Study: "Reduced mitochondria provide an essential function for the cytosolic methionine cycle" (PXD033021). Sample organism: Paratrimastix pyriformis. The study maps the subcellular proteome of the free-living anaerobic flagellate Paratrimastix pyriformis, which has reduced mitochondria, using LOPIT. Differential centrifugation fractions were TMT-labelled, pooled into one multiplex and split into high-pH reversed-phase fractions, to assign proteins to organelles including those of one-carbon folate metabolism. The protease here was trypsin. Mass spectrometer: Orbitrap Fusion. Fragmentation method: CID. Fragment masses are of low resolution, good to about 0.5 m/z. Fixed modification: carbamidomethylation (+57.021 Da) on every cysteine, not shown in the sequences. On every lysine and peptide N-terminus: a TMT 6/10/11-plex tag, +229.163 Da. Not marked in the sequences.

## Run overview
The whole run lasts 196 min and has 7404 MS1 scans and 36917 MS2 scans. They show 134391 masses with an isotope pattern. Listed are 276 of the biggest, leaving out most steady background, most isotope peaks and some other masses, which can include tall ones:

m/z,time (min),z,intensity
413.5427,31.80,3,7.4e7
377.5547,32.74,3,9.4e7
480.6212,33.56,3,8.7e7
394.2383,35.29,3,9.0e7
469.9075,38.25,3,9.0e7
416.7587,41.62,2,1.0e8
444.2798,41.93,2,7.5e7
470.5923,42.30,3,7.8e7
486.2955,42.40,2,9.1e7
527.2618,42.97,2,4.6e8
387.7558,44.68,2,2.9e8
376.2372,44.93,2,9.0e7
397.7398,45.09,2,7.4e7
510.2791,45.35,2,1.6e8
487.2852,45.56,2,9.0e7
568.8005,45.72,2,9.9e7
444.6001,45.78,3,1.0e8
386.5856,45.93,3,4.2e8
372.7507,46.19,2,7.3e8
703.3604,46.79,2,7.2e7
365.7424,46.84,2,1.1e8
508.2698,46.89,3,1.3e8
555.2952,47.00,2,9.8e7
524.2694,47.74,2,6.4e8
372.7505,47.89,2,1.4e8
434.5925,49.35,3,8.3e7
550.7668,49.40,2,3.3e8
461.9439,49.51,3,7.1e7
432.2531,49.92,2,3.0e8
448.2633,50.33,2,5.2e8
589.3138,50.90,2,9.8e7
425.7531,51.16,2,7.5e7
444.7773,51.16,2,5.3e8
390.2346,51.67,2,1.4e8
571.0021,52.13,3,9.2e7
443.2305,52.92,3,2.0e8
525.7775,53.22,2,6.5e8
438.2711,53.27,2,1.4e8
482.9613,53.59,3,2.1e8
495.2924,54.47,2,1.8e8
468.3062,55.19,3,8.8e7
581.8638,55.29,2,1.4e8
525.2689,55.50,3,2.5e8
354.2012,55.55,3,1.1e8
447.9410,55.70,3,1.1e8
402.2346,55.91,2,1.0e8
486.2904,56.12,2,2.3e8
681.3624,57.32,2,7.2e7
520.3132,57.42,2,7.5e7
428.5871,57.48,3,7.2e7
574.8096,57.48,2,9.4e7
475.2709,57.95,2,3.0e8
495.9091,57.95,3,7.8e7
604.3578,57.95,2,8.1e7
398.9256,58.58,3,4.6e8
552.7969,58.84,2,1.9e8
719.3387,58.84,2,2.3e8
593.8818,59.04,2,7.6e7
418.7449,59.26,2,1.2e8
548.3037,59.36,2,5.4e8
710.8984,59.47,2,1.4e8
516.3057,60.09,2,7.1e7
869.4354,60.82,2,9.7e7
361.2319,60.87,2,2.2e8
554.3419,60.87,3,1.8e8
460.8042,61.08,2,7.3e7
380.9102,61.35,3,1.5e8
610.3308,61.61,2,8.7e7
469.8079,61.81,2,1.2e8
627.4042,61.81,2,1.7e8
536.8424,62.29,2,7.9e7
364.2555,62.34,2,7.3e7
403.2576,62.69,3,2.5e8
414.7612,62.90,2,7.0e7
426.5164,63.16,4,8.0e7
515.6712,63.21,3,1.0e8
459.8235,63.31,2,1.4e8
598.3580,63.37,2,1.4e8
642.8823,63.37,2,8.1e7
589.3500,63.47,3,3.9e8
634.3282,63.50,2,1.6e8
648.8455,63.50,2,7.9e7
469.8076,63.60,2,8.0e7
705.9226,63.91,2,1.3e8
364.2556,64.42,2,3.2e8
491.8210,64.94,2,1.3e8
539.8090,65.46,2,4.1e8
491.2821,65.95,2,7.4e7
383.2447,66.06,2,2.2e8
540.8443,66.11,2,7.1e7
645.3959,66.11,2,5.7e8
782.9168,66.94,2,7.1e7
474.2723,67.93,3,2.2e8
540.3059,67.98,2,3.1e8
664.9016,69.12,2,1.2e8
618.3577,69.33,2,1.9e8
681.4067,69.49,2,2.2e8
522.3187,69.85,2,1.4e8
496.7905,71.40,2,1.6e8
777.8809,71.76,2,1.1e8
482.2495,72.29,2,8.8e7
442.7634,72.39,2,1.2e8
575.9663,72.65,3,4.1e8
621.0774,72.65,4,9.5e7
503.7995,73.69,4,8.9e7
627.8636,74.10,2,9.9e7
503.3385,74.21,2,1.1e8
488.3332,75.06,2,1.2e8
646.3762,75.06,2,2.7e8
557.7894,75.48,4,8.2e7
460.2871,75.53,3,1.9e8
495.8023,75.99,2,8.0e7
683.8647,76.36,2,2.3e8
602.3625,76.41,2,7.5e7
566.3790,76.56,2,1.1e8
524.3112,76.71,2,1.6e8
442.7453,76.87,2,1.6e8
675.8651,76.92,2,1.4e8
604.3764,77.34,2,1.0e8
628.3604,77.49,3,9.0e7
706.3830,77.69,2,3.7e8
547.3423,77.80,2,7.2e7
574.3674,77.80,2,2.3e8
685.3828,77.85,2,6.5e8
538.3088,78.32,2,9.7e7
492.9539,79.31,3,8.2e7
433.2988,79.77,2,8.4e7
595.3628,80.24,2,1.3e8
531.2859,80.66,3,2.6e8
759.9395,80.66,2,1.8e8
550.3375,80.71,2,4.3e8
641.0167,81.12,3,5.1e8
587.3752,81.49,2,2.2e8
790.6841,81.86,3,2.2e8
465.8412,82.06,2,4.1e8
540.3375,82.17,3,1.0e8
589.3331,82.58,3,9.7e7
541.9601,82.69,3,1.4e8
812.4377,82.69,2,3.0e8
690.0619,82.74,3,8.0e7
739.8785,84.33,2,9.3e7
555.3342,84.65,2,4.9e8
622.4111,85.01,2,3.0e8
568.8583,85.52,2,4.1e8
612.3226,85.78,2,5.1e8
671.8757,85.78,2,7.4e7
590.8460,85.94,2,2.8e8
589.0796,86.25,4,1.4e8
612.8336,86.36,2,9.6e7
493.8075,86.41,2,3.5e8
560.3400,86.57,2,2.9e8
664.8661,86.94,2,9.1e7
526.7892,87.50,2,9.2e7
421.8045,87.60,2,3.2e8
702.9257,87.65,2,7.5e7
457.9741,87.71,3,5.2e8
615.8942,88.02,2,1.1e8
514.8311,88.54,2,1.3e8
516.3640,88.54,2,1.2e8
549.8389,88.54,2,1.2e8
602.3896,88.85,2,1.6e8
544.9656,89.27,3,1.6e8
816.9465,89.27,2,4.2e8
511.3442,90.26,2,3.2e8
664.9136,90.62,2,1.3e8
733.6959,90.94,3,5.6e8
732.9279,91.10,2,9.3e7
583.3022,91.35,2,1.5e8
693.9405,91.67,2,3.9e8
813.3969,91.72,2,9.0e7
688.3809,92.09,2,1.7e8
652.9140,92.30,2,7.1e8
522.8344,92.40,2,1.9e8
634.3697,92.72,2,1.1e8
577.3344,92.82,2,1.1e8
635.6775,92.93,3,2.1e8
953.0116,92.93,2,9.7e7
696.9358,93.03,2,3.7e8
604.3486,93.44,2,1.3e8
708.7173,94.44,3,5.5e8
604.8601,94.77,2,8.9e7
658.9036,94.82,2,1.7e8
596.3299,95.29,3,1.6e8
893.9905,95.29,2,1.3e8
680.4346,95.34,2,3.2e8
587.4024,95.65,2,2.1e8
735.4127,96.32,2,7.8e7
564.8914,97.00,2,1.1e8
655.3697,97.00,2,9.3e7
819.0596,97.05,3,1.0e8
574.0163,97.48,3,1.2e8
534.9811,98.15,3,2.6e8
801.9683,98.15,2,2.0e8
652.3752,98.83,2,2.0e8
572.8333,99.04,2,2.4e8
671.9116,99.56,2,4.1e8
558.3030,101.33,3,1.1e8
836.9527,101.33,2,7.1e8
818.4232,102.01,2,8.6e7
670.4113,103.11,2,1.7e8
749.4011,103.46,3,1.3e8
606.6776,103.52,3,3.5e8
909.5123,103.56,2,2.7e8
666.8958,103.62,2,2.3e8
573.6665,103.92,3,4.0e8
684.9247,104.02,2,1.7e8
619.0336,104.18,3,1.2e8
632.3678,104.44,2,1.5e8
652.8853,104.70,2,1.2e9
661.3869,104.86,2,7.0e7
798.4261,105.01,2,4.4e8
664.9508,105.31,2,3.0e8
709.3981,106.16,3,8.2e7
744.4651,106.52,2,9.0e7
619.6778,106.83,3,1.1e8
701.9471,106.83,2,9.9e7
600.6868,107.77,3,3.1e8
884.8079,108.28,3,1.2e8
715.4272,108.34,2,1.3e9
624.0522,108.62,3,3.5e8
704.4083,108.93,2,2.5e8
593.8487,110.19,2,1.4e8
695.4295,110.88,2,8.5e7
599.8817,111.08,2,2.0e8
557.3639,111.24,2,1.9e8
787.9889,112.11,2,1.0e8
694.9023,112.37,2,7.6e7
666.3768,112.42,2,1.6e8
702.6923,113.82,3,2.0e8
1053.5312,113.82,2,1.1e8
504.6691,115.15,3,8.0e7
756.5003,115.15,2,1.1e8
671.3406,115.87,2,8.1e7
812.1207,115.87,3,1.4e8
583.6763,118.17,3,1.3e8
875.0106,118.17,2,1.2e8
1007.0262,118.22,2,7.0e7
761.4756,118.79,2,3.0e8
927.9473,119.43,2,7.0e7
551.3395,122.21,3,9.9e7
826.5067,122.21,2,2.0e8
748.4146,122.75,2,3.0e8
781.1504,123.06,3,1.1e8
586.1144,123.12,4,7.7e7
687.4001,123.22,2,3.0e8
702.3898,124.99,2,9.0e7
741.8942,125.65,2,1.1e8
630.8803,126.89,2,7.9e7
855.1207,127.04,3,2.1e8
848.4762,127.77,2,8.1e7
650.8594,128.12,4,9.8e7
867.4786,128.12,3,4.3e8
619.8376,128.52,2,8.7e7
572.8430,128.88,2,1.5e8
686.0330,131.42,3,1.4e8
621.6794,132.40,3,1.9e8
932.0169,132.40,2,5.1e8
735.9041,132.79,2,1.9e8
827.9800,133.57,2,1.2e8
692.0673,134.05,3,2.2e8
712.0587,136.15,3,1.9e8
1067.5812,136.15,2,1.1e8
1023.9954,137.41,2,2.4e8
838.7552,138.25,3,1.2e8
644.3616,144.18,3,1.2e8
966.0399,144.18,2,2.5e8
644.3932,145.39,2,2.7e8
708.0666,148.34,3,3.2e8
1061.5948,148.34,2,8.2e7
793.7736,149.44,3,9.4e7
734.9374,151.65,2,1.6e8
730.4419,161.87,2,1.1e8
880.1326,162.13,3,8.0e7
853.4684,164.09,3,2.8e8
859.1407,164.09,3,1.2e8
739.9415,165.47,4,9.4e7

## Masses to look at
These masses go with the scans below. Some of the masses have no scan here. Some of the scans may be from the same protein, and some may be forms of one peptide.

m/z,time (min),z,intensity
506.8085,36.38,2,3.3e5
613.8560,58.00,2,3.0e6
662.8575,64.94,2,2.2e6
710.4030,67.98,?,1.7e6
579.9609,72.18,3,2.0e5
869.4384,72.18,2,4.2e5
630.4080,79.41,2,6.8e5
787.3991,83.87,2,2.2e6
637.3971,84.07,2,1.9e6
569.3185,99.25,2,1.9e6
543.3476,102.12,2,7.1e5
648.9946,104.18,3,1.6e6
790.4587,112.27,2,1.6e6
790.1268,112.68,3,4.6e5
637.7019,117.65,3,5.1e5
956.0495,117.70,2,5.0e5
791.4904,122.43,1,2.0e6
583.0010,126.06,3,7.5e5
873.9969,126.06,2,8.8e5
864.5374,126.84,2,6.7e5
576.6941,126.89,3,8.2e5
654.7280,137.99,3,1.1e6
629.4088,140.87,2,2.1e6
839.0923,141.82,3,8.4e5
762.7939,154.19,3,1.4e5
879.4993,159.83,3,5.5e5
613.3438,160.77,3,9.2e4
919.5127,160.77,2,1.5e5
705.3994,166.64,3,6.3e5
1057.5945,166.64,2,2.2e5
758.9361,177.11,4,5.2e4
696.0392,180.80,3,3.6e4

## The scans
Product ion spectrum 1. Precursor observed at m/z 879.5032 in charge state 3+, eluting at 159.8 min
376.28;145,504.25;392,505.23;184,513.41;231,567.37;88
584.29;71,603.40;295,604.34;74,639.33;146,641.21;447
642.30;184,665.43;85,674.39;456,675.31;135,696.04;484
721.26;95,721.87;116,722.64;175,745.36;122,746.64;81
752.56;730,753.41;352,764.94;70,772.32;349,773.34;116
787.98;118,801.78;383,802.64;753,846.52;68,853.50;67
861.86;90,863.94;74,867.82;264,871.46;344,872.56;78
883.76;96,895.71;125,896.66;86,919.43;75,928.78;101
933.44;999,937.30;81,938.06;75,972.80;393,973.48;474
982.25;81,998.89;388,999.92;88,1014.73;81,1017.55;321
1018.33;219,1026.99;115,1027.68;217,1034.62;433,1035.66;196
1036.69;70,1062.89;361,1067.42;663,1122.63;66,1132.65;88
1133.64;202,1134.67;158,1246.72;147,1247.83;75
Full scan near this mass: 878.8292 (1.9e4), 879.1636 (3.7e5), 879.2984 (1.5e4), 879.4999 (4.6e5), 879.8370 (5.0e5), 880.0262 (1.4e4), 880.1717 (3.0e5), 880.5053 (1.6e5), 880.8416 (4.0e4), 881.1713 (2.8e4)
What it could be:
- LRPGVEPMPALLVYVMGAPALGR	99%
Protein: Uncharacterized protein (PAPYR_8241, A0ABQ8UB27)
Peak identities:
| m/z | ion |
|---|---|
| 513.41 | y5 |
| 567.37 | y11 2+ or y6-NH3 |
| 584.29 | y6 |
| 639.33 | b10 2+ |
| 641.21 | y7 |
| 642.30 | y7 isotope |
| 696.04 | b11 2+ |
| 752.56 | b5 or b12 2+ |
| 764.94 | y15 2+ |
| 772.32 | y8 |
| 773.34 | y8 isotope |
| 801.78 | b13 2+ |
| 871.46 | y9 |
| 872.56 | y9 isotope |
| 883.76 | b14 2+ |
| 933.44 | b15 2+ |
| 998.89 | b16 2+ |
| 1026.99 | b17 2+ |
| 1034.62 | y10 |
| 1035.66 | y10 isotope |
| 1062.89 | b18 2+ |
| 1133.64 | y11 |
| 1134.67 | y11 isotope |
| 1246.72 | y12 |
| 1247.83 | y12 isotope |

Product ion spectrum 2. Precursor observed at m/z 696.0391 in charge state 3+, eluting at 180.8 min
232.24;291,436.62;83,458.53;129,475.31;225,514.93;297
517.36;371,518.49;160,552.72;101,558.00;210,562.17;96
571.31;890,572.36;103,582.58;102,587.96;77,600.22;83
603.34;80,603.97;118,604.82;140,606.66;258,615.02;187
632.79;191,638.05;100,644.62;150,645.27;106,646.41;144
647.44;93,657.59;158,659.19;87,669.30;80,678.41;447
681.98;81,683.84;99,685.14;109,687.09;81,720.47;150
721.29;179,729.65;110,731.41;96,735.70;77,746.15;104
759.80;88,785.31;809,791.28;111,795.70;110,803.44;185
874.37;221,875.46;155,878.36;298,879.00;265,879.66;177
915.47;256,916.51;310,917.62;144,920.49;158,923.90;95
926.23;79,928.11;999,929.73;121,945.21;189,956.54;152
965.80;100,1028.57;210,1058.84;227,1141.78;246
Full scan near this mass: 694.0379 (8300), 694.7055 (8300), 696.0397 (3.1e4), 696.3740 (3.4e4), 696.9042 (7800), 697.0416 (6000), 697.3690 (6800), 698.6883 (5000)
What it could be:
- EQEIADLIADLEWVGR	99%
Protein: Flagellar associated protein (PAPYR_10149, A0ABQ8U6K7)
Peak identities:
| m/z | ion |
|---|---|
| 232.24 | y2 |
| 517.36 | y4 |
| 518.49 | y4 isotope |
| 571.31 | b8 2+ |
| 646.41 | y5 |
| 721.29 | b11 2+ |
| 735.70 | y13 2+ |
| 785.31 | b12 2+ |
| 874.37 | y7 |
| 875.46 | y7 isotope |
| 915.47 | b6 |
| 928.11 | b14 2+ |
| 956.54 | b15 2+ |
| 1028.57 | b7 |
| 1141.78 | b8 |

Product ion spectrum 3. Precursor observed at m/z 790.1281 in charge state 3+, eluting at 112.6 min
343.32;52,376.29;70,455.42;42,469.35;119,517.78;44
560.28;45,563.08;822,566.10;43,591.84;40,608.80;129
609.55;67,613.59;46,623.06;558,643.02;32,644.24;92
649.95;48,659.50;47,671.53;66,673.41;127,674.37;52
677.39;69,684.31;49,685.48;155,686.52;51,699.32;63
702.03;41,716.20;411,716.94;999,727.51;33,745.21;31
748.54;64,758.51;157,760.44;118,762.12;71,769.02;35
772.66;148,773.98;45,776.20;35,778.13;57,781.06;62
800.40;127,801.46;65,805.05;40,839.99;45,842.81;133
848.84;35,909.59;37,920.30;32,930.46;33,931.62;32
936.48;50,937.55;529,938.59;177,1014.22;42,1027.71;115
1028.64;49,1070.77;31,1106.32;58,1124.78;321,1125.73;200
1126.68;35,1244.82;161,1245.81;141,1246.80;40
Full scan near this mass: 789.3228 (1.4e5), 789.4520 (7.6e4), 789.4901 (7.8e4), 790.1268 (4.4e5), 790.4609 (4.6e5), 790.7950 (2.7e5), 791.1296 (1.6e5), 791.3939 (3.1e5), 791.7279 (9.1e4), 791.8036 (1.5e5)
What it could be:
- IVQDDHPPLPPGISPSLK	99%
Protein: Serine/threonine-protein kinase sepA (PAPYR_5555, A0ABQ8UH66)
Peak identities:
| m/z | ion |
|---|---|
| 343.32 | b1 |
| 376.29 | y1 |
| 469.35 | b6 2+ |
| 563.08 | y9 2+ |
| 623.06 | b9 2+ |
| 671.53 | b10 2+ |
| 673.41 | y4 |
| 674.37 | y4 isotope |
| 685.48 | b4 |
| 686.52 | b4 isotope |
| 716.94 | y12 2+ |
| 748.54 | b12 2+ |
| 760.44 | y5 |
| 800.40 | b5 |
| 801.46 | b5 isotope |
| 805.05 | b13 2+ |
| 842.81 | y14 2+ |
| 909.59 | a6 |
| 937.55 | b6 |
| 938.59 | b6 isotope |
| 1027.71 | y8 |
| 1028.64 | y8 isotope |
| 1124.78 | y9 |
| 1125.73 | y9 isotope |
| 1244.82 | b9 |
| 1245.81 | b9 isotope |

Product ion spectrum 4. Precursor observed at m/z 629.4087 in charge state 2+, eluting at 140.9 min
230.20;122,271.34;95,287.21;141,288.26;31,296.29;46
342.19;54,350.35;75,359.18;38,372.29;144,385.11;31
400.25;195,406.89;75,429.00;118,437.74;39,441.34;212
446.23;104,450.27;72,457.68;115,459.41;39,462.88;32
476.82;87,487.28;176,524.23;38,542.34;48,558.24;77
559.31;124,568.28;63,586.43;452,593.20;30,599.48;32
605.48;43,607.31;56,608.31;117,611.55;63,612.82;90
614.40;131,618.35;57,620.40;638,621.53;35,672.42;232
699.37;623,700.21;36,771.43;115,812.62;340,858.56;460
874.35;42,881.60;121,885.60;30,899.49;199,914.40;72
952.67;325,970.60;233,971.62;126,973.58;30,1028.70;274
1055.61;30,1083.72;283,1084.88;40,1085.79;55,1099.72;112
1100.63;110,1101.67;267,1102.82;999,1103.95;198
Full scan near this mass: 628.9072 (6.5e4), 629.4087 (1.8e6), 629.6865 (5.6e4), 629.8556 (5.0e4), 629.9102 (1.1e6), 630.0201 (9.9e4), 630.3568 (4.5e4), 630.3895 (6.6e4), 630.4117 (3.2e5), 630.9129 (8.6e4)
What it could be:
- GLSVLLSALR	99%
Protein: UBR-type domain-containing protein (PAPYR_8638, A0ABQ8UDN7)
Peak identities:
| m/z | ion |
|---|---|
| 287.21 | b1 |
| 342.19 | y3-NH3 |
| 359.18 | y3 |
| 372.29 | a2 |
| 400.25 | b2 |
| 446.23 | y4 |
| 459.41 | a3 |
| 487.28 | b3 |
| 542.34 | y5-NH3 |
| 559.31 | y5 |
| 568.28 | b4-H2O |
| 586.43 | b4 |
| 620.40 | prec-H2O 2+ |
| 672.42 | y6 |
| 699.37 | b5 |
| 700.21 | b5 isotope |
| 771.43 | y7 |
| 812.62 | b6 |
| 858.56 | y8 |
| 881.60 | b7-H2O |
| 899.49 | b7 |
| 952.67 | b8-H2O |
| 970.60 | b8 |
| 971.62 | y9 |
| 1083.72 | b9 |
| 1084.88 | b9 isotope |

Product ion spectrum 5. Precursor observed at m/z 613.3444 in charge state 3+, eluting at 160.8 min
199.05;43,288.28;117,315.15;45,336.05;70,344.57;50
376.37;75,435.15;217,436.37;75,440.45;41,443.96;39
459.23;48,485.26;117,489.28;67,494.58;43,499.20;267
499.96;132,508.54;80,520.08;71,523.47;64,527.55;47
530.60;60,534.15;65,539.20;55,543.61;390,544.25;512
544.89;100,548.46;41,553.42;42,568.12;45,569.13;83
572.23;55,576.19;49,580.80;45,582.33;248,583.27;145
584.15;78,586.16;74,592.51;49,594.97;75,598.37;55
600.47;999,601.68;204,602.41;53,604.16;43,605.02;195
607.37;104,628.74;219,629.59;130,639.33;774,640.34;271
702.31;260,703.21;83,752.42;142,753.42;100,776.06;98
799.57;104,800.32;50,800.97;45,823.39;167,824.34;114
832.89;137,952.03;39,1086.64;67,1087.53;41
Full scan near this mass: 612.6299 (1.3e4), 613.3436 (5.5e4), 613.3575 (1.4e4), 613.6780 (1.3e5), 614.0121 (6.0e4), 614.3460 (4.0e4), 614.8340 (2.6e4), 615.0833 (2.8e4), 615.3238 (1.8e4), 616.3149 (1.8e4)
What it could be:
- AALWQSEALGFFLR	99%
Protein: Serine/threonine-protein kinase sepA (PAPYR_5555, A0ABQ8UH66)
Peak identities:
| m/z | ion |
|---|---|
| 288.28 | y2 |
| 435.15 | y3 |
| 485.26 | b3 |
| 499.20 | b7-H2O 2+ |
| 544.25 | b8 2+ |
| 582.33 | y4 |
| 600.47 | b9 2+ |
| 607.37 | prec-H2O 3+ |
| 628.74 | b10 2+ |
| 639.33 | y5 |
| 640.34 | y5 isotope |
| 702.31 | b11 2+ |
| 752.42 | y6 |
| 776.06 | b12 2+ |
| 799.57 | b5 |
| 823.39 | y7 |
| 824.34 | y7 isotope |
| 832.89 | b13 2+ |
| 1086.64 | b8 |
| 1087.53 | b8 isotope |

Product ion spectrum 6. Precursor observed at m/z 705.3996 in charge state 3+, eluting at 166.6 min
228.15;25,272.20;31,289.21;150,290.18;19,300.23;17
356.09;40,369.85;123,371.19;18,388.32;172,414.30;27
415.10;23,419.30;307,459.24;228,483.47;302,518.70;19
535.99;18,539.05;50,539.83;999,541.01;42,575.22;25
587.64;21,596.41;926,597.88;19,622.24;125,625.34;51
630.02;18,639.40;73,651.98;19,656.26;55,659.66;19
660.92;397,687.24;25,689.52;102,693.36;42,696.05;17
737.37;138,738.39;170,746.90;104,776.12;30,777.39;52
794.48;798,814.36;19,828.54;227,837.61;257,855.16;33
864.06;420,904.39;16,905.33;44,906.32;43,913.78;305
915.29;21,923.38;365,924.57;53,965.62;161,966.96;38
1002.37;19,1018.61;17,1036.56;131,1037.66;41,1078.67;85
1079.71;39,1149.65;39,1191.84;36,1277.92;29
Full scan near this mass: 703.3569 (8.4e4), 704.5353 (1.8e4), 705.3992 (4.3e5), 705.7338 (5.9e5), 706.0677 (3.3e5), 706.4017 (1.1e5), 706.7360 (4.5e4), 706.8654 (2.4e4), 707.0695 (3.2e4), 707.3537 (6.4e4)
What it could be:
- ALPNLVQLLEGDYAVNR	99%
Protein: Serine/threonine-protein kinase sepA (PAPYR_5555, A0ABQ8UH66)
Peak identities:
| m/z | ion |
|---|---|
| 272.20 | y2-NH3 |
| 289.21 | y2 |
| 388.32 | y3 |
| 414.30 | b2 |
| 419.30 | b6 2+ |
| 459.24 | y4 |
| 483.47 | a3 or b7 2+ |
| 539.83 | b8 2+ |
| 575.22 | y10 2+ |
| 596.41 | b9 2+ |
| 622.24 | y5 |
| 625.34 | b4 |
| 639.40 | y11 2+ |
| 660.92 | b10 2+ |
| 737.37 | y6 |
| 738.39 | b5 |
| 746.90 | b12 2+ |
| 777.39 | y7-NH3 |
| 794.48 | y7 |
| 828.54 | b13 2+ |
| 837.61 | b6 |
| 855.16 | b14-H2O 2+ |
| 864.06 | b14 2+ |
| 913.78 | b15 2+ |
| 923.38 | y8 |
| 924.57 | y8 isotope |
| 965.62 | b7 |
| 1036.56 | y9 |
| 1037.66 | y9 isotope |
| 1078.67 | b8 |
| 1079.71 | b8 isotope |
| 1149.65 | y10 |
| 1191.84 | b9 |

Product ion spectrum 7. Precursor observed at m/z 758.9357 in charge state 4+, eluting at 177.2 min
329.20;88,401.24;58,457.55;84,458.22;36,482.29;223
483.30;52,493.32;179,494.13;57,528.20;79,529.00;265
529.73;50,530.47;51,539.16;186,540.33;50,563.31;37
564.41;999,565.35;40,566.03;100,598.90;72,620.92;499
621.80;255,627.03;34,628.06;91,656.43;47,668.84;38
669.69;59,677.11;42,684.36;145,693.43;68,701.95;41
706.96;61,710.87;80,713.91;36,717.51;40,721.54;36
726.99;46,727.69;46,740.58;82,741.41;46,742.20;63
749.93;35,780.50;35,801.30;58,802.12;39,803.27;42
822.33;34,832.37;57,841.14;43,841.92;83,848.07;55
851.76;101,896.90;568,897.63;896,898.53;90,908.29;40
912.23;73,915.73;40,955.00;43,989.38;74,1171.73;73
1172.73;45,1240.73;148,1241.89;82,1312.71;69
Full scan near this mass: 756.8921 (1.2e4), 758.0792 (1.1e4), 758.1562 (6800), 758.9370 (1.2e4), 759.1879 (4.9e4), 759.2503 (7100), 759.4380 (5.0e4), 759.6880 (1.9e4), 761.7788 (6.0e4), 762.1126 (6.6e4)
What it could be:
- ALCNLIAAALPPPALPPALAEAEGPPLR	90%
Protein: Sentrin-specific protease 2 (PAPYR_9456, A0ABQ8U8B2)
Peak identities:
| m/z | ion |
|---|---|
| 482.29 | y4 |
| 483.30 | y4 isotope |
| 493.32 | b7 2+ |
| 529.00 | b8 2+ |
| 539.16 | y5 |
| 540.33 | y5 isotope |
| 564.41 | b9 2+ |
| 620.92 | b10 2+ |
| 801.30 | b5 |
| 896.90 | y18 2+ |
| 1240.73 | b10 |
| 1241.89 | b10 isotope |

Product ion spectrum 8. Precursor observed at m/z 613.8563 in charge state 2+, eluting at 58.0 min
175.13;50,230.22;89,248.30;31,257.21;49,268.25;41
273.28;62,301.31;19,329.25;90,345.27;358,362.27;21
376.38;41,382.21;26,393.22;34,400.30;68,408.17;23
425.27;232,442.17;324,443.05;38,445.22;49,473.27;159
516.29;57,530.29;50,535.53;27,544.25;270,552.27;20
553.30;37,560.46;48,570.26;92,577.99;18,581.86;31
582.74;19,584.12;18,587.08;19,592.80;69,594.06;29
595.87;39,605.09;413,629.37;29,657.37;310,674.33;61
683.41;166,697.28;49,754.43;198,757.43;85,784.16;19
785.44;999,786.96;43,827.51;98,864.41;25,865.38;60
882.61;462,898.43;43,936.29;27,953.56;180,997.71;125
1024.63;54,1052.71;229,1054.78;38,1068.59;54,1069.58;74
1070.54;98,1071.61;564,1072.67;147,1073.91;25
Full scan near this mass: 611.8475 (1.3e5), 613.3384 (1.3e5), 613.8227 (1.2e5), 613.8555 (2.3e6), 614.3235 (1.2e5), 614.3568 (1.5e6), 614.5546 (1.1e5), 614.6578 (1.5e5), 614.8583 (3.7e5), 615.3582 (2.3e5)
What it could be:
- DQALQPAVR	99%
Protein: UBR-type domain-containing protein (PAPYR_8638, A0ABQ8UDN7)
Peak identities:
| m/z | ion |
|---|---|
| 175.13 | y1 |
| 257.21 | y2-NH3 |
| 345.27 | y3 |
| 425.27 | y4-NH3 |
| 442.17 | y4 |
| 443.05 | y4 isotope |
| 445.22 | a2 |
| 473.27 | b2 |
| 516.29 | a3 |
| 544.25 | b3 |
| 553.30 | y5-NH3 |
| 570.26 | y5 |
| 605.09 | prec-H2O 2+ |
| 629.37 | a4 |
| 657.37 | b4 |
| 683.41 | y6 |
| 754.43 | y7 |
| 757.43 | a5 |
| 785.44 | b5 |
| 864.41 | b6-H2O |
| 882.61 | y8 |
| 953.56 | b7 |
| 1024.63 | a8 |
| 1052.71 | b8 |

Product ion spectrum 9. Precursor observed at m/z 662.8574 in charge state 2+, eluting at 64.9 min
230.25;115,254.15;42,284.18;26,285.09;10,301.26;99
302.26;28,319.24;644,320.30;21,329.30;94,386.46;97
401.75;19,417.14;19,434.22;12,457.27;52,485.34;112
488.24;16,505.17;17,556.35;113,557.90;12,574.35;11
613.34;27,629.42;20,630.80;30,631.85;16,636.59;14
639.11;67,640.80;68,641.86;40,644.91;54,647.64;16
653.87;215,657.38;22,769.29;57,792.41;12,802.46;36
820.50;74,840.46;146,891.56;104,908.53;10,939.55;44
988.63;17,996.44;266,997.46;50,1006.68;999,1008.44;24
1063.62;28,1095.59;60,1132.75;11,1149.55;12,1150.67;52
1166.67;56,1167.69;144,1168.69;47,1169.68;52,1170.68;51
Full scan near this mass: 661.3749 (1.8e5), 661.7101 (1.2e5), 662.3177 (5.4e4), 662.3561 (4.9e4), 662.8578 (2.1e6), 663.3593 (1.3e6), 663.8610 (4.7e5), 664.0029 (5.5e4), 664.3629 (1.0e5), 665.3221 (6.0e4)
What it could be:
- VGVATYADGSR	99%
Protein: MORN repeat protein (PAPYR_3777, A0ABQ8ULJ1)
Peak identities:
| m/z | ion |
|---|---|
| 301.26 | a1 or y3-H2O |
| 319.24 | y3 |
| 329.30 | b1 |
| 386.46 | b2 |
| 434.22 | y4 |
| 457.27 | a3 |
| 485.34 | b3 |
| 556.35 | b4 |
| 653.87 | prec-H2O 2+ |
| 657.38 | b5 |
| 769.29 | y7 |
| 802.46 | b6-H2O |
| 820.50 | b6 |
| 840.46 | y8 |
| 891.56 | b7 |
| 939.55 | y9 |
| 996.44 | y10 |
| 997.46 | y10 isotope |
| 1006.68 | b8 |
| 1063.62 | b9 |
| 1150.67 | b10 |

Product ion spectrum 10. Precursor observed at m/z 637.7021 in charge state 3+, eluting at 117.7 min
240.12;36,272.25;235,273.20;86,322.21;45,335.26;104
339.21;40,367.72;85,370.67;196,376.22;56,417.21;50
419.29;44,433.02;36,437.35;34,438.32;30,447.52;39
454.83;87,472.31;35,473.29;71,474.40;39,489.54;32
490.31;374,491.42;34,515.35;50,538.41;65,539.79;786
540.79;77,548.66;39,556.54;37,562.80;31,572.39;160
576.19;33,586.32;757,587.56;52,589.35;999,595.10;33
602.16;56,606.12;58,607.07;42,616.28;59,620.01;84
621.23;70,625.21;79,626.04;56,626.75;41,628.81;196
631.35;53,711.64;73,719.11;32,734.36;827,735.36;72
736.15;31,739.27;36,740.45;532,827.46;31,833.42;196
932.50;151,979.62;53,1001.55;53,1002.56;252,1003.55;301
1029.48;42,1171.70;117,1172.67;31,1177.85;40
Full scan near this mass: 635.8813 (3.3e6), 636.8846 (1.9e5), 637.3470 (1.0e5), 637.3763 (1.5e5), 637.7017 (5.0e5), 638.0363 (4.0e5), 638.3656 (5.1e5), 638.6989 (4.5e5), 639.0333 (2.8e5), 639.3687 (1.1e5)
What it could be:
- ITQPAPAAVVPVTDFR	99%
Protein: Serine/threonine-protein kinase sepA (PAPYR_5555, A0ABQ8UH66)
Peak identities:
| m/z | ion |
|---|---|
| 322.21 | y2 |
| 335.26 | b4 2+ |
| 367.72 | y6 2+ |
| 370.67 | b5 2+ |
| 417.21 | y7 2+ |
| 437.35 | y3 |
| 454.83 | b7 2+ |
| 490.31 | b8 2+ |
| 539.79 | b9 2+ |
| 572.39 | b3 |
| 586.32 | y11 2+ |
| 589.35 | b10 2+ |
| 628.81 | b11-H2O 2+ |
| 734.36 | y6 |
| 735.36 | y6 isotope |
| 740.45 | b5 |
| 833.42 | y7 |
| 932.50 | y8 |
| 979.62 | b8 |
| 1003.55 | y9 |
| 1171.70 | y11 |
| 1172.67 | y11 isotope |
| 1177.85 | b10 |

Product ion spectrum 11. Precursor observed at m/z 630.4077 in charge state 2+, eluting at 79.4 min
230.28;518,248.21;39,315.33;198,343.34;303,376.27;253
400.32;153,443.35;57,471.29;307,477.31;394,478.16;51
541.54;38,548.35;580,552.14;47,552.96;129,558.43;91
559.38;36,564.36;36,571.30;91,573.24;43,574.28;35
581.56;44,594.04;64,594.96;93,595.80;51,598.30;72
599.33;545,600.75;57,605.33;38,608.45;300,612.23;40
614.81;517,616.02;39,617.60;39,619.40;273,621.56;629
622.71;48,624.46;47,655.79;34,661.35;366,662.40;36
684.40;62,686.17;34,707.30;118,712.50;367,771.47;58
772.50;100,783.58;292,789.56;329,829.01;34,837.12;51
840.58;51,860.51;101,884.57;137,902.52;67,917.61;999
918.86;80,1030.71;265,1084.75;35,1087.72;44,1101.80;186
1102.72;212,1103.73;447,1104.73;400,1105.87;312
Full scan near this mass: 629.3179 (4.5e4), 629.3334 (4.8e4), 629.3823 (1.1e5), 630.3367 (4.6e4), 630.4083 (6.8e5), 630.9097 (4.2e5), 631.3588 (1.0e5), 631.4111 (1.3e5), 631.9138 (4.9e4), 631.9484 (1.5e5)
What it could be:
- IGAQLATK	99%
Protein: Nudix hydrolase 3 (PAPYR_1196, A0ABQ8UWA5)
Peak identities:
| m/z | ion |
|---|---|
| 315.33 | a1 |
| 343.34 | b1 |
| 376.27 | y1 |
| 400.32 | b2 |
| 443.35 | a3 |
| 471.29 | b3 |
| 477.31 | y2 |
| 478.16 | y2 isotope |
| 548.35 | y3 |
| 599.33 | b4 |
| 621.56 | prec-H2O 2+ |
| 661.35 | y4 |
| 662.40 | y4 isotope |
| 712.50 | b5 |
| 771.47 | y5-H2O |
| 772.50 | y5-NH3 |
| 783.58 | b6 |
| 789.56 | y5 |
| 860.51 | y6 |
| 884.57 | b7 |
| 917.61 | y7 |

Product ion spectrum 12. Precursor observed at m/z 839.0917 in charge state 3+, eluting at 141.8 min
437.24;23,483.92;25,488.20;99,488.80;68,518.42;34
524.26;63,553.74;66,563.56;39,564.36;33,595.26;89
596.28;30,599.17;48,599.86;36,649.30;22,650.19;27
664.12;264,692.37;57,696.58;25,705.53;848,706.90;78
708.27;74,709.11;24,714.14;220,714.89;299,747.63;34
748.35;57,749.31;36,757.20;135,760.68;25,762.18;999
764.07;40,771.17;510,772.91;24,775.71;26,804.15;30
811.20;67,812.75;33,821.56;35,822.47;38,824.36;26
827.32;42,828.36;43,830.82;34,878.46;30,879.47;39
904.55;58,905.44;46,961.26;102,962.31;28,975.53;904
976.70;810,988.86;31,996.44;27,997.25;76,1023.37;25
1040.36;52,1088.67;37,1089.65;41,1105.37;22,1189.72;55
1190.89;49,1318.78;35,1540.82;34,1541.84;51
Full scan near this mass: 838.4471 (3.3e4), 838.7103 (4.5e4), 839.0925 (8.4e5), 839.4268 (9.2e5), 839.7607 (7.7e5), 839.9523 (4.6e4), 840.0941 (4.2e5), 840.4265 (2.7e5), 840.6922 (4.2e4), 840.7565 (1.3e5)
What it could be:
- HWLGDQCAETLPGLLASFDR	99%
Protein: UBR-type domain-containing protein (PAPYR_8638, A0ABQ8UDN7)
Peak identities:
| m/z | ion |
|---|---|
| 437.24 | y3 |
| 488.20 | y9 2+ |
| 524.26 | y4 |
| 595.26 | y5 |
| 596.28 | y5 isotope |
| 664.12 | b9 2+ |
| 705.53 | b10-H2O 2+ |
| 714.14 | b10 2+ |
| 771.17 | b11 2+ |
| 821.56 | y7 |
| 878.46 | y8 |
| 904.55 | b14 2+ |
| 961.26 | b15 2+ |
| 975.53 | y9 |
| 996.44 | b16 2+ |
| 1088.67 | y10 |
| 1189.72 | y11 |
| 1190.89 | y11 isotope |
| 1318.78 | y12 |
| 1540.82 | b11 |

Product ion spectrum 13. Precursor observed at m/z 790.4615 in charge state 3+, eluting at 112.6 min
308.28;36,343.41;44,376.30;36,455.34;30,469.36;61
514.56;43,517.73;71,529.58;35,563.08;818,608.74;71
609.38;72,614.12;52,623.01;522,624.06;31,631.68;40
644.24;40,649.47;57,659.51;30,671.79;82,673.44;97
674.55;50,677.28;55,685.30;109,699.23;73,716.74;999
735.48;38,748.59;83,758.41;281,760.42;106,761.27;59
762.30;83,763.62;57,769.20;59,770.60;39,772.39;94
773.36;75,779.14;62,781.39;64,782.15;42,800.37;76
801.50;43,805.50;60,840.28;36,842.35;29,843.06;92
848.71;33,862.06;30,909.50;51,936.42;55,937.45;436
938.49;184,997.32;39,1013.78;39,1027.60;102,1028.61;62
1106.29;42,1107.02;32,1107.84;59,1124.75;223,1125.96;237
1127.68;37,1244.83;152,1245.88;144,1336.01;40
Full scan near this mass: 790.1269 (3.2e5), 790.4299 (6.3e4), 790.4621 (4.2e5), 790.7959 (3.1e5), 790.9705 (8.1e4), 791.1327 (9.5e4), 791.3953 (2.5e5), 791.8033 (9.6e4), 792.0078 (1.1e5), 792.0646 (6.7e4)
What it could be:
- IVQDDHPPLPPGISPSLK via the M+1 peak	99%
Protein: Serine/threonine-protein kinase sepA (PAPYR_5555, A0ABQ8UH66)
Peak identities:
| m/z | ion |
|---|---|
| 376.30 | y1 |
| 469.36 | b6 2+ |
| 563.08 | y9 2+ |
| 623.01 | b9 2+ |
| 671.79 | b10 2+ |
| 673.44 | y4 |
| 674.55 | y4 isotope |
| 685.30 | b4 |
| 716.74 | y12 2+ |
| 748.59 | b12 2+ |
| 760.42 | y5 |
| 761.27 | y5 isotope |
| 772.39 | a5 |
| 800.37 | b5 |
| 801.50 | b5 isotope |
| 909.50 | a6 |
| 937.45 | b6 |
| 938.49 | b6 isotope |
| 1013.78 | y17 2+ |
| 1027.60 | y8 |
| 1028.61 | y8 isotope |
| 1124.75 | y9 |
| 1244.83 | b9 |
| 1245.88 | b9 isotope |

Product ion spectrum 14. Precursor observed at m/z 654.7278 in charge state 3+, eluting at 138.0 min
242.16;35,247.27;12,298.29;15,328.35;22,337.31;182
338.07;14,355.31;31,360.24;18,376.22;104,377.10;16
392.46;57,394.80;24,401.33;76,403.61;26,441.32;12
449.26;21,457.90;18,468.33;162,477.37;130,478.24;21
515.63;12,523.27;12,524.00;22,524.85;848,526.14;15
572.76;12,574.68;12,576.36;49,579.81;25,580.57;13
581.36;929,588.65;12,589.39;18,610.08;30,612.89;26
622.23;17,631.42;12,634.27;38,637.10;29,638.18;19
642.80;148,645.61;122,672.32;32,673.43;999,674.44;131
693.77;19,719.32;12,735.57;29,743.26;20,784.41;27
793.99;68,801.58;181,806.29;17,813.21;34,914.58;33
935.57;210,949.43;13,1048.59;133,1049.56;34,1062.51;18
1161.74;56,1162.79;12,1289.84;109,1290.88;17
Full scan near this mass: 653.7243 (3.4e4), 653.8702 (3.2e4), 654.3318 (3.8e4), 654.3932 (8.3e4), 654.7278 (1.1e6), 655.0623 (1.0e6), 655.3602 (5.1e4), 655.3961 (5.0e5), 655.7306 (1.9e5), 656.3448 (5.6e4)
What it could be:
- FSGITAEILQPVTK	99%
Protein: Small RNA degrading nuclease 5 (PAPYR_9414, A0ABQ8U8G2)
Peak identities:
| m/z | ion |
|---|---|
| 337.31 | y4 2+ |
| 376.22 | y1 |
| 401.33 | y5 2+ |
| 468.33 | b7 2+ |
| 477.37 | y2 |
| 478.24 | y2 isotope |
| 524.85 | b8 2+ |
| 576.36 | y3 |
| 581.36 | b9 2+ |
| 634.27 | b4 |
| 645.61 | b10 2+ |
| 673.43 | y4 |
| 674.44 | y4 isotope |
| 735.57 | b5 |
| 801.58 | y5 |
| 914.58 | y6 |
| 935.57 | b7 |
| 1048.59 | b8 |
| 1049.56 | b8 isotope |
| 1161.74 | b9 |
| 1162.79 | b9 isotope |
| 1289.84 | b10 |
| 1290.88 | b10 isotope |

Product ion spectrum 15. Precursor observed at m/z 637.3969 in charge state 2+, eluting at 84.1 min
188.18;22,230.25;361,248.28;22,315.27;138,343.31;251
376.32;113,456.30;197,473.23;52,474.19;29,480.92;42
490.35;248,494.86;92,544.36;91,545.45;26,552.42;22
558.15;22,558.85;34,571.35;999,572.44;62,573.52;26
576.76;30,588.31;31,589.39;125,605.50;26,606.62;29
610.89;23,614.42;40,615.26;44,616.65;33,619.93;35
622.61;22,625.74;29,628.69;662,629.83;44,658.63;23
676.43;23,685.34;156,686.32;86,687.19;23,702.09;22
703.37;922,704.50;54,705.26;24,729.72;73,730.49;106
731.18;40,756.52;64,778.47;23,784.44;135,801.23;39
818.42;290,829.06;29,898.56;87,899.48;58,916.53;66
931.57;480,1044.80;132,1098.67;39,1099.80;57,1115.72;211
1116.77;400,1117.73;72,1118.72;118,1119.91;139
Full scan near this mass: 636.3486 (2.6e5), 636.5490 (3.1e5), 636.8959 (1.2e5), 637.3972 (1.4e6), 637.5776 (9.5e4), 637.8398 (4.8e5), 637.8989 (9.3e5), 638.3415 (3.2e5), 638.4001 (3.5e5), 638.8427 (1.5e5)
What it could be:
- ILDNVNK	95%
Protein: Serine/threonine-protein kinase sepA (PAPYR_5555, A0ABQ8UH66)
Peak identities:
| m/z | ion |
|---|---|
| 315.27 | a1 |
| 343.31 | b1 |
| 376.32 | y1 |
| 456.30 | b2 |
| 473.23 | y2-NH3 |
| 490.35 | y2 |
| 571.35 | b3 |
| 589.39 | y3 |
| 628.69 | prec-H2O 2+ |
| 685.34 | b4 |
| 686.32 | b4 isotope |
| 703.37 | y4 |
| 704.50 | y4 isotope |
| 756.52 | a5 |
| 784.44 | b5 |
| 818.42 | y5 |
| 898.56 | b6 |
| 899.48 | b6 isotope |
| 931.57 | y6 |

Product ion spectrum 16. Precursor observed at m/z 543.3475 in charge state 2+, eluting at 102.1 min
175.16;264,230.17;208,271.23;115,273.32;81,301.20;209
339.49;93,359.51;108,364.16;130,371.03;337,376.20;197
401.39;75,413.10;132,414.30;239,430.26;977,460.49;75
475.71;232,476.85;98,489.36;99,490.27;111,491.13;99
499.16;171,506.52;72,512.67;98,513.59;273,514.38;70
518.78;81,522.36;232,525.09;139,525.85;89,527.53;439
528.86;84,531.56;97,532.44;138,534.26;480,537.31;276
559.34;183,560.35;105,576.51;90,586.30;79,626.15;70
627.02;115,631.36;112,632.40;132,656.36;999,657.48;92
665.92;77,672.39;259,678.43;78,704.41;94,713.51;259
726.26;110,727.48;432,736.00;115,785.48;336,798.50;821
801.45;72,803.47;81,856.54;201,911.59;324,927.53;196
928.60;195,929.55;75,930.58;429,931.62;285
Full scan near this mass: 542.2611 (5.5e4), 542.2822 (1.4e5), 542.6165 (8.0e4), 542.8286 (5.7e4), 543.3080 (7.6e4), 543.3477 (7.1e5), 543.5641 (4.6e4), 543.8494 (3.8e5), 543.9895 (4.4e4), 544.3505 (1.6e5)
What it could be:
- EALLAALR	75%
Protein: UBR-type domain-containing protein (PAPYR_8638, A0ABQ8UDN7), if the peptide is right
Peak identities:
| m/z | ion |
|---|---|
| 175.16 | y1 |
| 271.23 | y2-NH3 |
| 430.26 | y4 or b2 |
| 534.26 | prec-H2O 2+ |
| 656.36 | y6 |
| 657.48 | y6 isotope |
| 727.48 | y7 |
| 798.50 | b6 |
| 911.59 | b7 |

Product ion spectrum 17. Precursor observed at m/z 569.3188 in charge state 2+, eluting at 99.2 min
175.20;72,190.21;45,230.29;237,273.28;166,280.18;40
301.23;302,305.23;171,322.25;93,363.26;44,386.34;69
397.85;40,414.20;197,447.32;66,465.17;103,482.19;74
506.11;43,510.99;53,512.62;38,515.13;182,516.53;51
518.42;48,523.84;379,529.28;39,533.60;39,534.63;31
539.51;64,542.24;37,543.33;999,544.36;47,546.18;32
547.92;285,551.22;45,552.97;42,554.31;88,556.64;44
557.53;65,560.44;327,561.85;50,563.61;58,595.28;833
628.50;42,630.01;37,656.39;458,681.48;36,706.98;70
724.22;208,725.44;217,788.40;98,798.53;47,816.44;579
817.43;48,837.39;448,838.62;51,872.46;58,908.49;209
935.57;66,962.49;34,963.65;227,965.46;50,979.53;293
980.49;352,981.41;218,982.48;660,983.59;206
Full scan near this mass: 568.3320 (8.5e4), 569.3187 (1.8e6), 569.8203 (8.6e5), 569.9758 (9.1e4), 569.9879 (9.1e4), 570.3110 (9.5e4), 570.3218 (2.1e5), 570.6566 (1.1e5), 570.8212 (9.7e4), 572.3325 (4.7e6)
What it could be:
- AIELCFR	99%
Protein: Intraflagellar transport particle protein (PAPYR_13509, A0ABQ8U097)
Peak identities:
| m/z | ion |
|---|---|
| 175.20 | y1 |
| 273.28 | a1 |
| 301.23 | b1 |
| 305.23 | y2-NH3 |
| 322.25 | y2 |
| 386.34 | a2 |
| 414.20 | b2 |
| 465.17 | y3-NH3 |
| 482.19 | y3 |
| 543.33 | b3 |
| 544.36 | b3 isotope |
| 560.44 | prec-H2O 2+ |
| 595.28 | y4 |
| 656.39 | b4 |
| 724.22 | y5 |
| 788.40 | a5 |
| 798.53 | b5-H2O |
| 816.44 | b5 |
| 817.43 | b5 isotope |
| 837.39 | y6 |

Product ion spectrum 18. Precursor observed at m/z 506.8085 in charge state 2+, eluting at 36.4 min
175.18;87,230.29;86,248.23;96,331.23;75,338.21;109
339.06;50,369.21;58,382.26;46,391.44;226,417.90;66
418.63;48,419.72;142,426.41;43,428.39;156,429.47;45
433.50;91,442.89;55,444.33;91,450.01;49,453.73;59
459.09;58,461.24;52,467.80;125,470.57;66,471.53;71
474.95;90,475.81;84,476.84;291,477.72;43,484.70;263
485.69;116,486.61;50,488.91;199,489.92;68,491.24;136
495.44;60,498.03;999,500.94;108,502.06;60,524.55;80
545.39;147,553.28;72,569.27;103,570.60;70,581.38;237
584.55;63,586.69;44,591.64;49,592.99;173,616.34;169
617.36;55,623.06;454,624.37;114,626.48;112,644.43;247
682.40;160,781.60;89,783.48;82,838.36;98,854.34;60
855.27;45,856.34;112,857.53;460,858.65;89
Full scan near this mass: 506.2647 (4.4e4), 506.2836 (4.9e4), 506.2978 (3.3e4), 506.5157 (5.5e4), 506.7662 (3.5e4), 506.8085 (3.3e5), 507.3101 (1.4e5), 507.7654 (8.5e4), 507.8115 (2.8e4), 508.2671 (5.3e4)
What it could be:
- TLTVHGR	80%
Protein: UBR-type domain-containing protein (PAPYR_8638, A0ABQ8UDN7), if the peptide is right
Peak identities:
| m/z | ion |
|---|---|
| 175.18 | y1 |
| 331.23 | b1 |
| 369.21 | y3 |
| 426.41 | b2-H2O |
| 444.33 | b2 |
| 498.03 | prec-H2O 2+ |
| 545.39 | b3 |
| 569.27 | y5 |
| 626.48 | b4-H2O |
| 644.43 | b4 |
| 682.40 | y6 |
| 781.60 | b5 |
| 838.36 | b6 |

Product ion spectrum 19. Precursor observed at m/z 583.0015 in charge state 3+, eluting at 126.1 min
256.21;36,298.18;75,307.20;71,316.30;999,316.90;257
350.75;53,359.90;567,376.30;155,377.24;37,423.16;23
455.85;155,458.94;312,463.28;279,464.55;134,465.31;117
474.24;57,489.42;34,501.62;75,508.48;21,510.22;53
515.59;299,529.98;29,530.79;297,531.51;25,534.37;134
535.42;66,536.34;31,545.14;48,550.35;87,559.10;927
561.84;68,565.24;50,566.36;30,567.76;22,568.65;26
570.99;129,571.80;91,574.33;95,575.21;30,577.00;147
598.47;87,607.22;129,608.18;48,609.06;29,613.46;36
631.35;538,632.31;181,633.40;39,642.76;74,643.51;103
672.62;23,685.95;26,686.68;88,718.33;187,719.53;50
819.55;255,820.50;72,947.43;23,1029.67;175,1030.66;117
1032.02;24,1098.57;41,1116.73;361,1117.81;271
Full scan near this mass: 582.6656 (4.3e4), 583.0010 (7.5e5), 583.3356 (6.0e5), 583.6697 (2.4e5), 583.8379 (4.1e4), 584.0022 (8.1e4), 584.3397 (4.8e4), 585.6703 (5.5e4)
What it could be:
- MFVPDPLSPASK	99%
Protein: Uncharacterized protein (PAPYR_8241, A0ABQ8UB27)
Peak identities:
| m/z | ion |
|---|---|
| 316.30 | y4 2+ |
| 359.90 | y5 2+ |
| 376.30 | y1 |
| 377.24 | y1 isotope |
| 455.85 | y7-H2O 2+ |
| 458.94 | b6 2+ |
| 463.28 | y2 |
| 508.48 | b2 |
| 515.59 | b7 2+ |
| 534.37 | y3 |
| 559.10 | b8 2+ |
| 570.99 | y9 2+ |
| 577.00 | prec-H2O 3+ |
| 598.47 | b9-H2O 2+ |
| 607.22 | b3 or b9 2+ |
| 613.46 | y4-H2O |
| 631.35 | y4 |
| 632.31 | y4 isotope |
| 686.68 | b11 2+ |
| 718.33 | y5 |
| 719.53 | y5 isotope |
| 819.55 | b5 |
| 820.50 | b5 isotope |
| 1029.67 | b7 |
| 1030.66 | b7 isotope |
| 1098.57 | b8-H2O |
| 1116.73 | b8 |
| 1117.81 | b8 isotope |

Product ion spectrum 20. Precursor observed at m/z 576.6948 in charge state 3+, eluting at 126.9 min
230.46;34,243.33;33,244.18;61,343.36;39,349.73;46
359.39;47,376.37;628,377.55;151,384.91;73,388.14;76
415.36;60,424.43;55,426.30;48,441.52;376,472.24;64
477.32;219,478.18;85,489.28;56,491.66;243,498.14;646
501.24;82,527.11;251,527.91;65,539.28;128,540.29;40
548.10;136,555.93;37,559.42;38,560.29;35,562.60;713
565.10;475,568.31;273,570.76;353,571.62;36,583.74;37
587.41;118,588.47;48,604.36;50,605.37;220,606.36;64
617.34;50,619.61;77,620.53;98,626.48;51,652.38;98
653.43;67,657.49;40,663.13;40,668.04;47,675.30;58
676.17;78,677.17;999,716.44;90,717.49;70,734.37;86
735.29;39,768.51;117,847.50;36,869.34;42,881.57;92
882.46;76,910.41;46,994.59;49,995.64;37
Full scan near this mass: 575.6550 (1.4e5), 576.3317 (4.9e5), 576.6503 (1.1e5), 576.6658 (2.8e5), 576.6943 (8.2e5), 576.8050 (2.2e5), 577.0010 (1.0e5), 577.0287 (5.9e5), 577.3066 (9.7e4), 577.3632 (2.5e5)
What it could be:
- IPSIQILEQTK	99%
Protein: Small RNA degrading nuclease 5 (PAPYR_9414, A0ABQ8U8G2)
Peak identities:
| m/z | ion |
|---|---|
| 343.36 | b1 |
| 376.37 | y1 |
| 377.55 | y1 isotope |
| 424.43 | y5 2+ |
| 441.52 | b6 2+ |
| 477.32 | y2 |
| 478.18 | y2 isotope |
| 498.14 | b7 2+ |
| 562.60 | b8 2+ |
| 570.76 | prec-H2O 3+ |
| 587.41 | y3-H2O |
| 588.47 | y3-H2O isotope |
| 605.37 | y3 |
| 606.36 | y3 isotope |
| 626.48 | b9 2+ |
| 677.17 | b10 2+ |
| 716.44 | y4-H2O |
| 734.37 | y4 |
| 735.29 | y4 isotope |
| 768.51 | b5 |
| 847.50 | y5 |
| 881.57 | b6 |
| 994.59 | b7 |
| 995.64 | b7 isotope |

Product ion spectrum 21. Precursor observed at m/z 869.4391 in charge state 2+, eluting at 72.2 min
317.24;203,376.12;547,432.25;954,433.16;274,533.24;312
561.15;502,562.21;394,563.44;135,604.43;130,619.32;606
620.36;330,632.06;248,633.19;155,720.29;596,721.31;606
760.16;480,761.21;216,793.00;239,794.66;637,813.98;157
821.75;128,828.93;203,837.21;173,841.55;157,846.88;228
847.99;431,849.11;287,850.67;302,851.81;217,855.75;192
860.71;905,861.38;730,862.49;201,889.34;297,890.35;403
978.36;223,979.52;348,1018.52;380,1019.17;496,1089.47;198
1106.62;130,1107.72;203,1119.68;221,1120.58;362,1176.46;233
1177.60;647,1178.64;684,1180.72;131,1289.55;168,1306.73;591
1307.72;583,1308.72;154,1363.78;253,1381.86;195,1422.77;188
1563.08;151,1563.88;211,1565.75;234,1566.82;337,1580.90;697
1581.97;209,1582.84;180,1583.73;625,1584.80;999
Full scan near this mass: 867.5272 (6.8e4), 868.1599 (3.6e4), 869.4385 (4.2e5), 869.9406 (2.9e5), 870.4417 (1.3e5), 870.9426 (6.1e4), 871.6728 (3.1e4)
What it could be:
- SDEAQEETGWK	99%
Protein: Transmembrane 9 superfamily member (PAPYR_7008, A0ABQ8UI02)
Peak identities:
| m/z | ion |
|---|---|
| 317.24 | b1 |
| 376.12 | y1 |
| 432.25 | b2 |
| 433.16 | b2 isotope |
| 533.24 | a3 |
| 561.15 | b3 |
| 619.32 | y3 |
| 632.06 | b4 |
| 720.29 | y4 |
| 760.16 | b5 |
| 761.21 | b5 isotope |
| 860.71 | prec-H2O 2+ |
| 889.34 | b6 |
| 978.36 | y6 |
| 1018.52 | b7 |
| 1089.47 | y7-NH3 |
| 1106.62 | y7 |
| 1176.46 | b9 |
| 1177.60 | y8 |
| 1289.55 | y9-NH3 |
| 1306.73 | y9 |
| 1307.72 | y9 isotope |

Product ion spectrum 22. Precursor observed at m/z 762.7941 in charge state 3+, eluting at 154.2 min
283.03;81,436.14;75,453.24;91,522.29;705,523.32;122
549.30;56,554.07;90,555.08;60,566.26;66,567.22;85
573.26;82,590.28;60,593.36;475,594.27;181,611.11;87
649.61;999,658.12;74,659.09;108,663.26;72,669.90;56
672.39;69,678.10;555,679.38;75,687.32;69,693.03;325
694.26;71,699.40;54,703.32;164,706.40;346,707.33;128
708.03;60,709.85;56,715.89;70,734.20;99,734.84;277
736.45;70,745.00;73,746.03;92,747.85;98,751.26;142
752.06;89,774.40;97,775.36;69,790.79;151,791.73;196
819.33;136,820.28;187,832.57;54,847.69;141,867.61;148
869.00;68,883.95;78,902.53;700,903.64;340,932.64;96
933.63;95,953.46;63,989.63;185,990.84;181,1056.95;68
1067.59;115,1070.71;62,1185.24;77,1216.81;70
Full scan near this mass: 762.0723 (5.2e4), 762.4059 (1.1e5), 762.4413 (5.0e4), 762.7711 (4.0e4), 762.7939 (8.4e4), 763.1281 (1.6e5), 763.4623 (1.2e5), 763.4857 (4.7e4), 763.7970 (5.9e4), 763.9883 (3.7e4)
What it could be:
- VGGFLAQPANLGLLLAPLHR	99%
Protein: Serine/threonine-protein kinase sepA (PAPYR_5555, A0ABQ8UH66)
Peak identities:
| m/z | ion |
|---|---|
| 522.29 | y4 |
| 523.32 | y4 isotope |
| 590.28 | b4 |
| 593.36 | y5 |
| 594.27 | y5 isotope |
| 649.61 | b11 2+ |
| 678.10 | b12 2+ |
| 693.03 | y13 2+ |
| 703.32 | b5 |
| 706.40 | y6 |
| 707.33 | y6 isotope |
| 734.84 | b13 2+ |
| 774.40 | b6 |
| 847.69 | b15 2+ |
| 902.53 | b7 |
| 903.64 | b7 isotope |
| 932.64 | y8 |
| 989.63 | y9 |
| 1070.71 | b9 |
| 1216.81 | y11 |

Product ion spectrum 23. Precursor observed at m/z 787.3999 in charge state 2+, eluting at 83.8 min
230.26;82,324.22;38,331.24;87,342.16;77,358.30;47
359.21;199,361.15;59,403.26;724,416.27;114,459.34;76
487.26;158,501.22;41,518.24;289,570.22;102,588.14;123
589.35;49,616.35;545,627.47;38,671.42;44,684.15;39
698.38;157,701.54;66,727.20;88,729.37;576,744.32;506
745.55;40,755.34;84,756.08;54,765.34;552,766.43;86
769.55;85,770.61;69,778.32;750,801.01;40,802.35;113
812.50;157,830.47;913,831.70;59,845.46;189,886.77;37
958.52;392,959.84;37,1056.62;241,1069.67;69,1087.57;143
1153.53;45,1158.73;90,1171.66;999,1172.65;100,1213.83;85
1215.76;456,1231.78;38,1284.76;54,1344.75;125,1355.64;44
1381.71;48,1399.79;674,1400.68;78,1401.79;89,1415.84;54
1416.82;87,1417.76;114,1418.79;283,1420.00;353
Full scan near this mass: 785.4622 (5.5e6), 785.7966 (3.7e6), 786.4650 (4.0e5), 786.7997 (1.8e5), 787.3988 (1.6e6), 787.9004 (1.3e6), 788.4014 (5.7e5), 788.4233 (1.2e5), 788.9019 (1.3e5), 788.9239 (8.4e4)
What it could be:
- EGAELTPEDLDR	99%
Protein: SET and MYND domain-containing protein (PAPYR_5895, A0ABQ8UGG0)
Peak identities:
| m/z | ion |
|---|---|
| 331.24 | a1 |
| 359.21 | b1 |
| 403.26 | y3 |
| 416.27 | b2 |
| 459.34 | a3 |
| 487.26 | b3 |
| 501.22 | y4-NH3 |
| 518.24 | y4 |
| 616.35 | b4 |
| 701.54 | a5 |
| 729.37 | b5 |
| 744.32 | y6 |
| 778.32 | prec-H2O 2+ |
| 812.50 | b6-H2O |
| 830.47 | b6 |
| 845.46 | y7 |
| 958.52 | y8 |
| 1056.62 | b8 |
| 1069.67 | y9-H2O |
| 1087.57 | y9 |
| 1153.53 | b9-H2O |
| 1158.73 | y10 |
| 1171.66 | b9 |
| 1172.65 | b9 isotope |
| 1215.76 | y11 |
| 1284.76 | b10 |
| 1381.71 | b11-H2O |
| 1399.79 | b11 |
| 1400.68 | b11 isotope |

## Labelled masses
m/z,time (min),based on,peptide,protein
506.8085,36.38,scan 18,TLTVHGR (uncertain),"UBR-type domain-containing protein (A0ABQ8UDN7), if the peptide is right"
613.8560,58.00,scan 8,DQALQPAVR,UBR-type domain-containing protein (A0ABQ8UDN7)
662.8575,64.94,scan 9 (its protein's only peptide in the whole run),VGVATYADGSR,MORN repeat protein (A0ABQ8ULJ1) (rests on one peptide)
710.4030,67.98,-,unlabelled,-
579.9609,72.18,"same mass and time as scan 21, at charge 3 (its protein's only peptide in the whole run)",SDEAQEETGWK,Transmembrane 9 superfamily member (A0ABQ8UI02) (rests on one peptide)
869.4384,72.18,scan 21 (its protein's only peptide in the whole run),SDEAQEETGWK,Transmembrane 9 superfamily member (A0ABQ8UI02) (rests on one peptide)
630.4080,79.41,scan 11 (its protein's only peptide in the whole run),IGAQLATK,Nudix hydrolase 3 (A0ABQ8UWA5) (rests on one peptide)
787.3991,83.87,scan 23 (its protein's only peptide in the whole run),EGAELTPEDLDR,SET and MYND domain-containing protein (A0ABQ8UGG0) (rests on one peptide)
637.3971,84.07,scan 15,ILDNVNK,Serine/threonine-protein kinase sepA (A0ABQ8UH66)
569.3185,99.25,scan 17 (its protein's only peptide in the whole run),AIELCFR,Intraflagellar transport particle protein (A0ABQ8U097) (rests on one peptide)
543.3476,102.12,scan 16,EALLAALR (uncertain),"UBR-type domain-containing protein (A0ABQ8UDN7), if the peptide is right"
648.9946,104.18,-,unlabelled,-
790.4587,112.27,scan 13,IVQDDHPPLPPGISPSLK via the M+1 peak,Serine/threonine-protein kinase sepA (A0ABQ8UH66)
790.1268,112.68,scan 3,IVQDDHPPLPPGISPSLK,Serine/threonine-protein kinase sepA (A0ABQ8UH66)
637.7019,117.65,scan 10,ITQPAPAAVVPVTDFR,Serine/threonine-protein kinase sepA (A0ABQ8UH66)
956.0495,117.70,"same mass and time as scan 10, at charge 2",ITQPAPAAVVPVTDFR,Serine/threonine-protein kinase sepA (A0ABQ8UH66)
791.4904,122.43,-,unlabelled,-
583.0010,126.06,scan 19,MFVPDPLSPASK,Uncharacterized protein (A0ABQ8UB27)
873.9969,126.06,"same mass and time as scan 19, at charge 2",MFVPDPLSPASK,Uncharacterized protein (A0ABQ8UB27)
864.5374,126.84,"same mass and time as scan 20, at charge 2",IPSIQILEQTK,Small RNA degrading nuclease 5 (A0ABQ8U8G2)
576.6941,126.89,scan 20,IPSIQILEQTK,Small RNA degrading nuclease 5 (A0ABQ8U8G2)
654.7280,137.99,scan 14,FSGITAEILQPVTK,Small RNA degrading nuclease 5 (A0ABQ8U8G2)
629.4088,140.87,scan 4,GLSVLLSALR,UBR-type domain-containing protein (A0ABQ8UDN7)
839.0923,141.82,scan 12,HWLGDQCAETLPGLLASFDR,UBR-type domain-containing protein (A0ABQ8UDN7)
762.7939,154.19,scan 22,VGGFLAQPANLGLLLAPLHR,Serine/threonine-protein kinase sepA (A0ABQ8UH66)
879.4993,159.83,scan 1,LRPGVEPMPALLVYVMGAPALGR,Uncharacterized protein (A0ABQ8UB27)
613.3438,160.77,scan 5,AALWQSEALGFFLR,Serine/threonine-protein kinase sepA (A0ABQ8UH66)
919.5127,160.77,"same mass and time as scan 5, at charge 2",AALWQSEALGFFLR,Serine/threonine-protein kinase sepA (A0ABQ8UH66)
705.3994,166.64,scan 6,ALPNLVQLLEGDYAVNR,Serine/threonine-protein kinase sepA (A0ABQ8UH66)
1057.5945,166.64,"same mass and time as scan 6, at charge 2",ALPNLVQLLEGDYAVNR,Serine/threonine-protein kinase sepA (A0ABQ8UH66)
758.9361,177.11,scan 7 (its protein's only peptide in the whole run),ALCNLIAAALPPPALPPALAEAEGPPLR,Sentrin-specific protease 2 (A0ABQ8U8B2) (rests on one peptide)
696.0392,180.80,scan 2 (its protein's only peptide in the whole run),EQEIADLIADLEWVGR,Flagellar associated protein (A0ABQ8U6K7) (rests on one peptide)

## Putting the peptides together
- Scans 1 and 19: 2 peptides of Uncharacterized protein (PAPYR_8241, A0ABQ8UB27). These scans cover residues 42-53 and 222-244 of its 389 residues.
- Scans 3, 5, 6, 10, 13, 15 and 22: 6 peptides of Serine/threonine-protein kinase sepA (PAPYR_5555, A0ABQ8UH66). These scans cover residues 228-245, 534-549, 785-801, 1023-1036, 1062-1081 and 1091-1097 of its 1188 residues.
- Scans 4, 8 and 12: 3 peptides of UBR-type domain-containing protein (PAPYR_8638, A0ABQ8UDN7). These scans cover residues 847-866, 1540-1548 and 1814-1823 of its 2080 residues. Scans 16 and 18 may belong here too.
- Scans 14 and 20: 2 peptides of Small RNA degrading nuclease 5 (PAPYR_9414, A0ABQ8U8G2). These scans cover residues 5-15 and 371-384 of its 640 residues.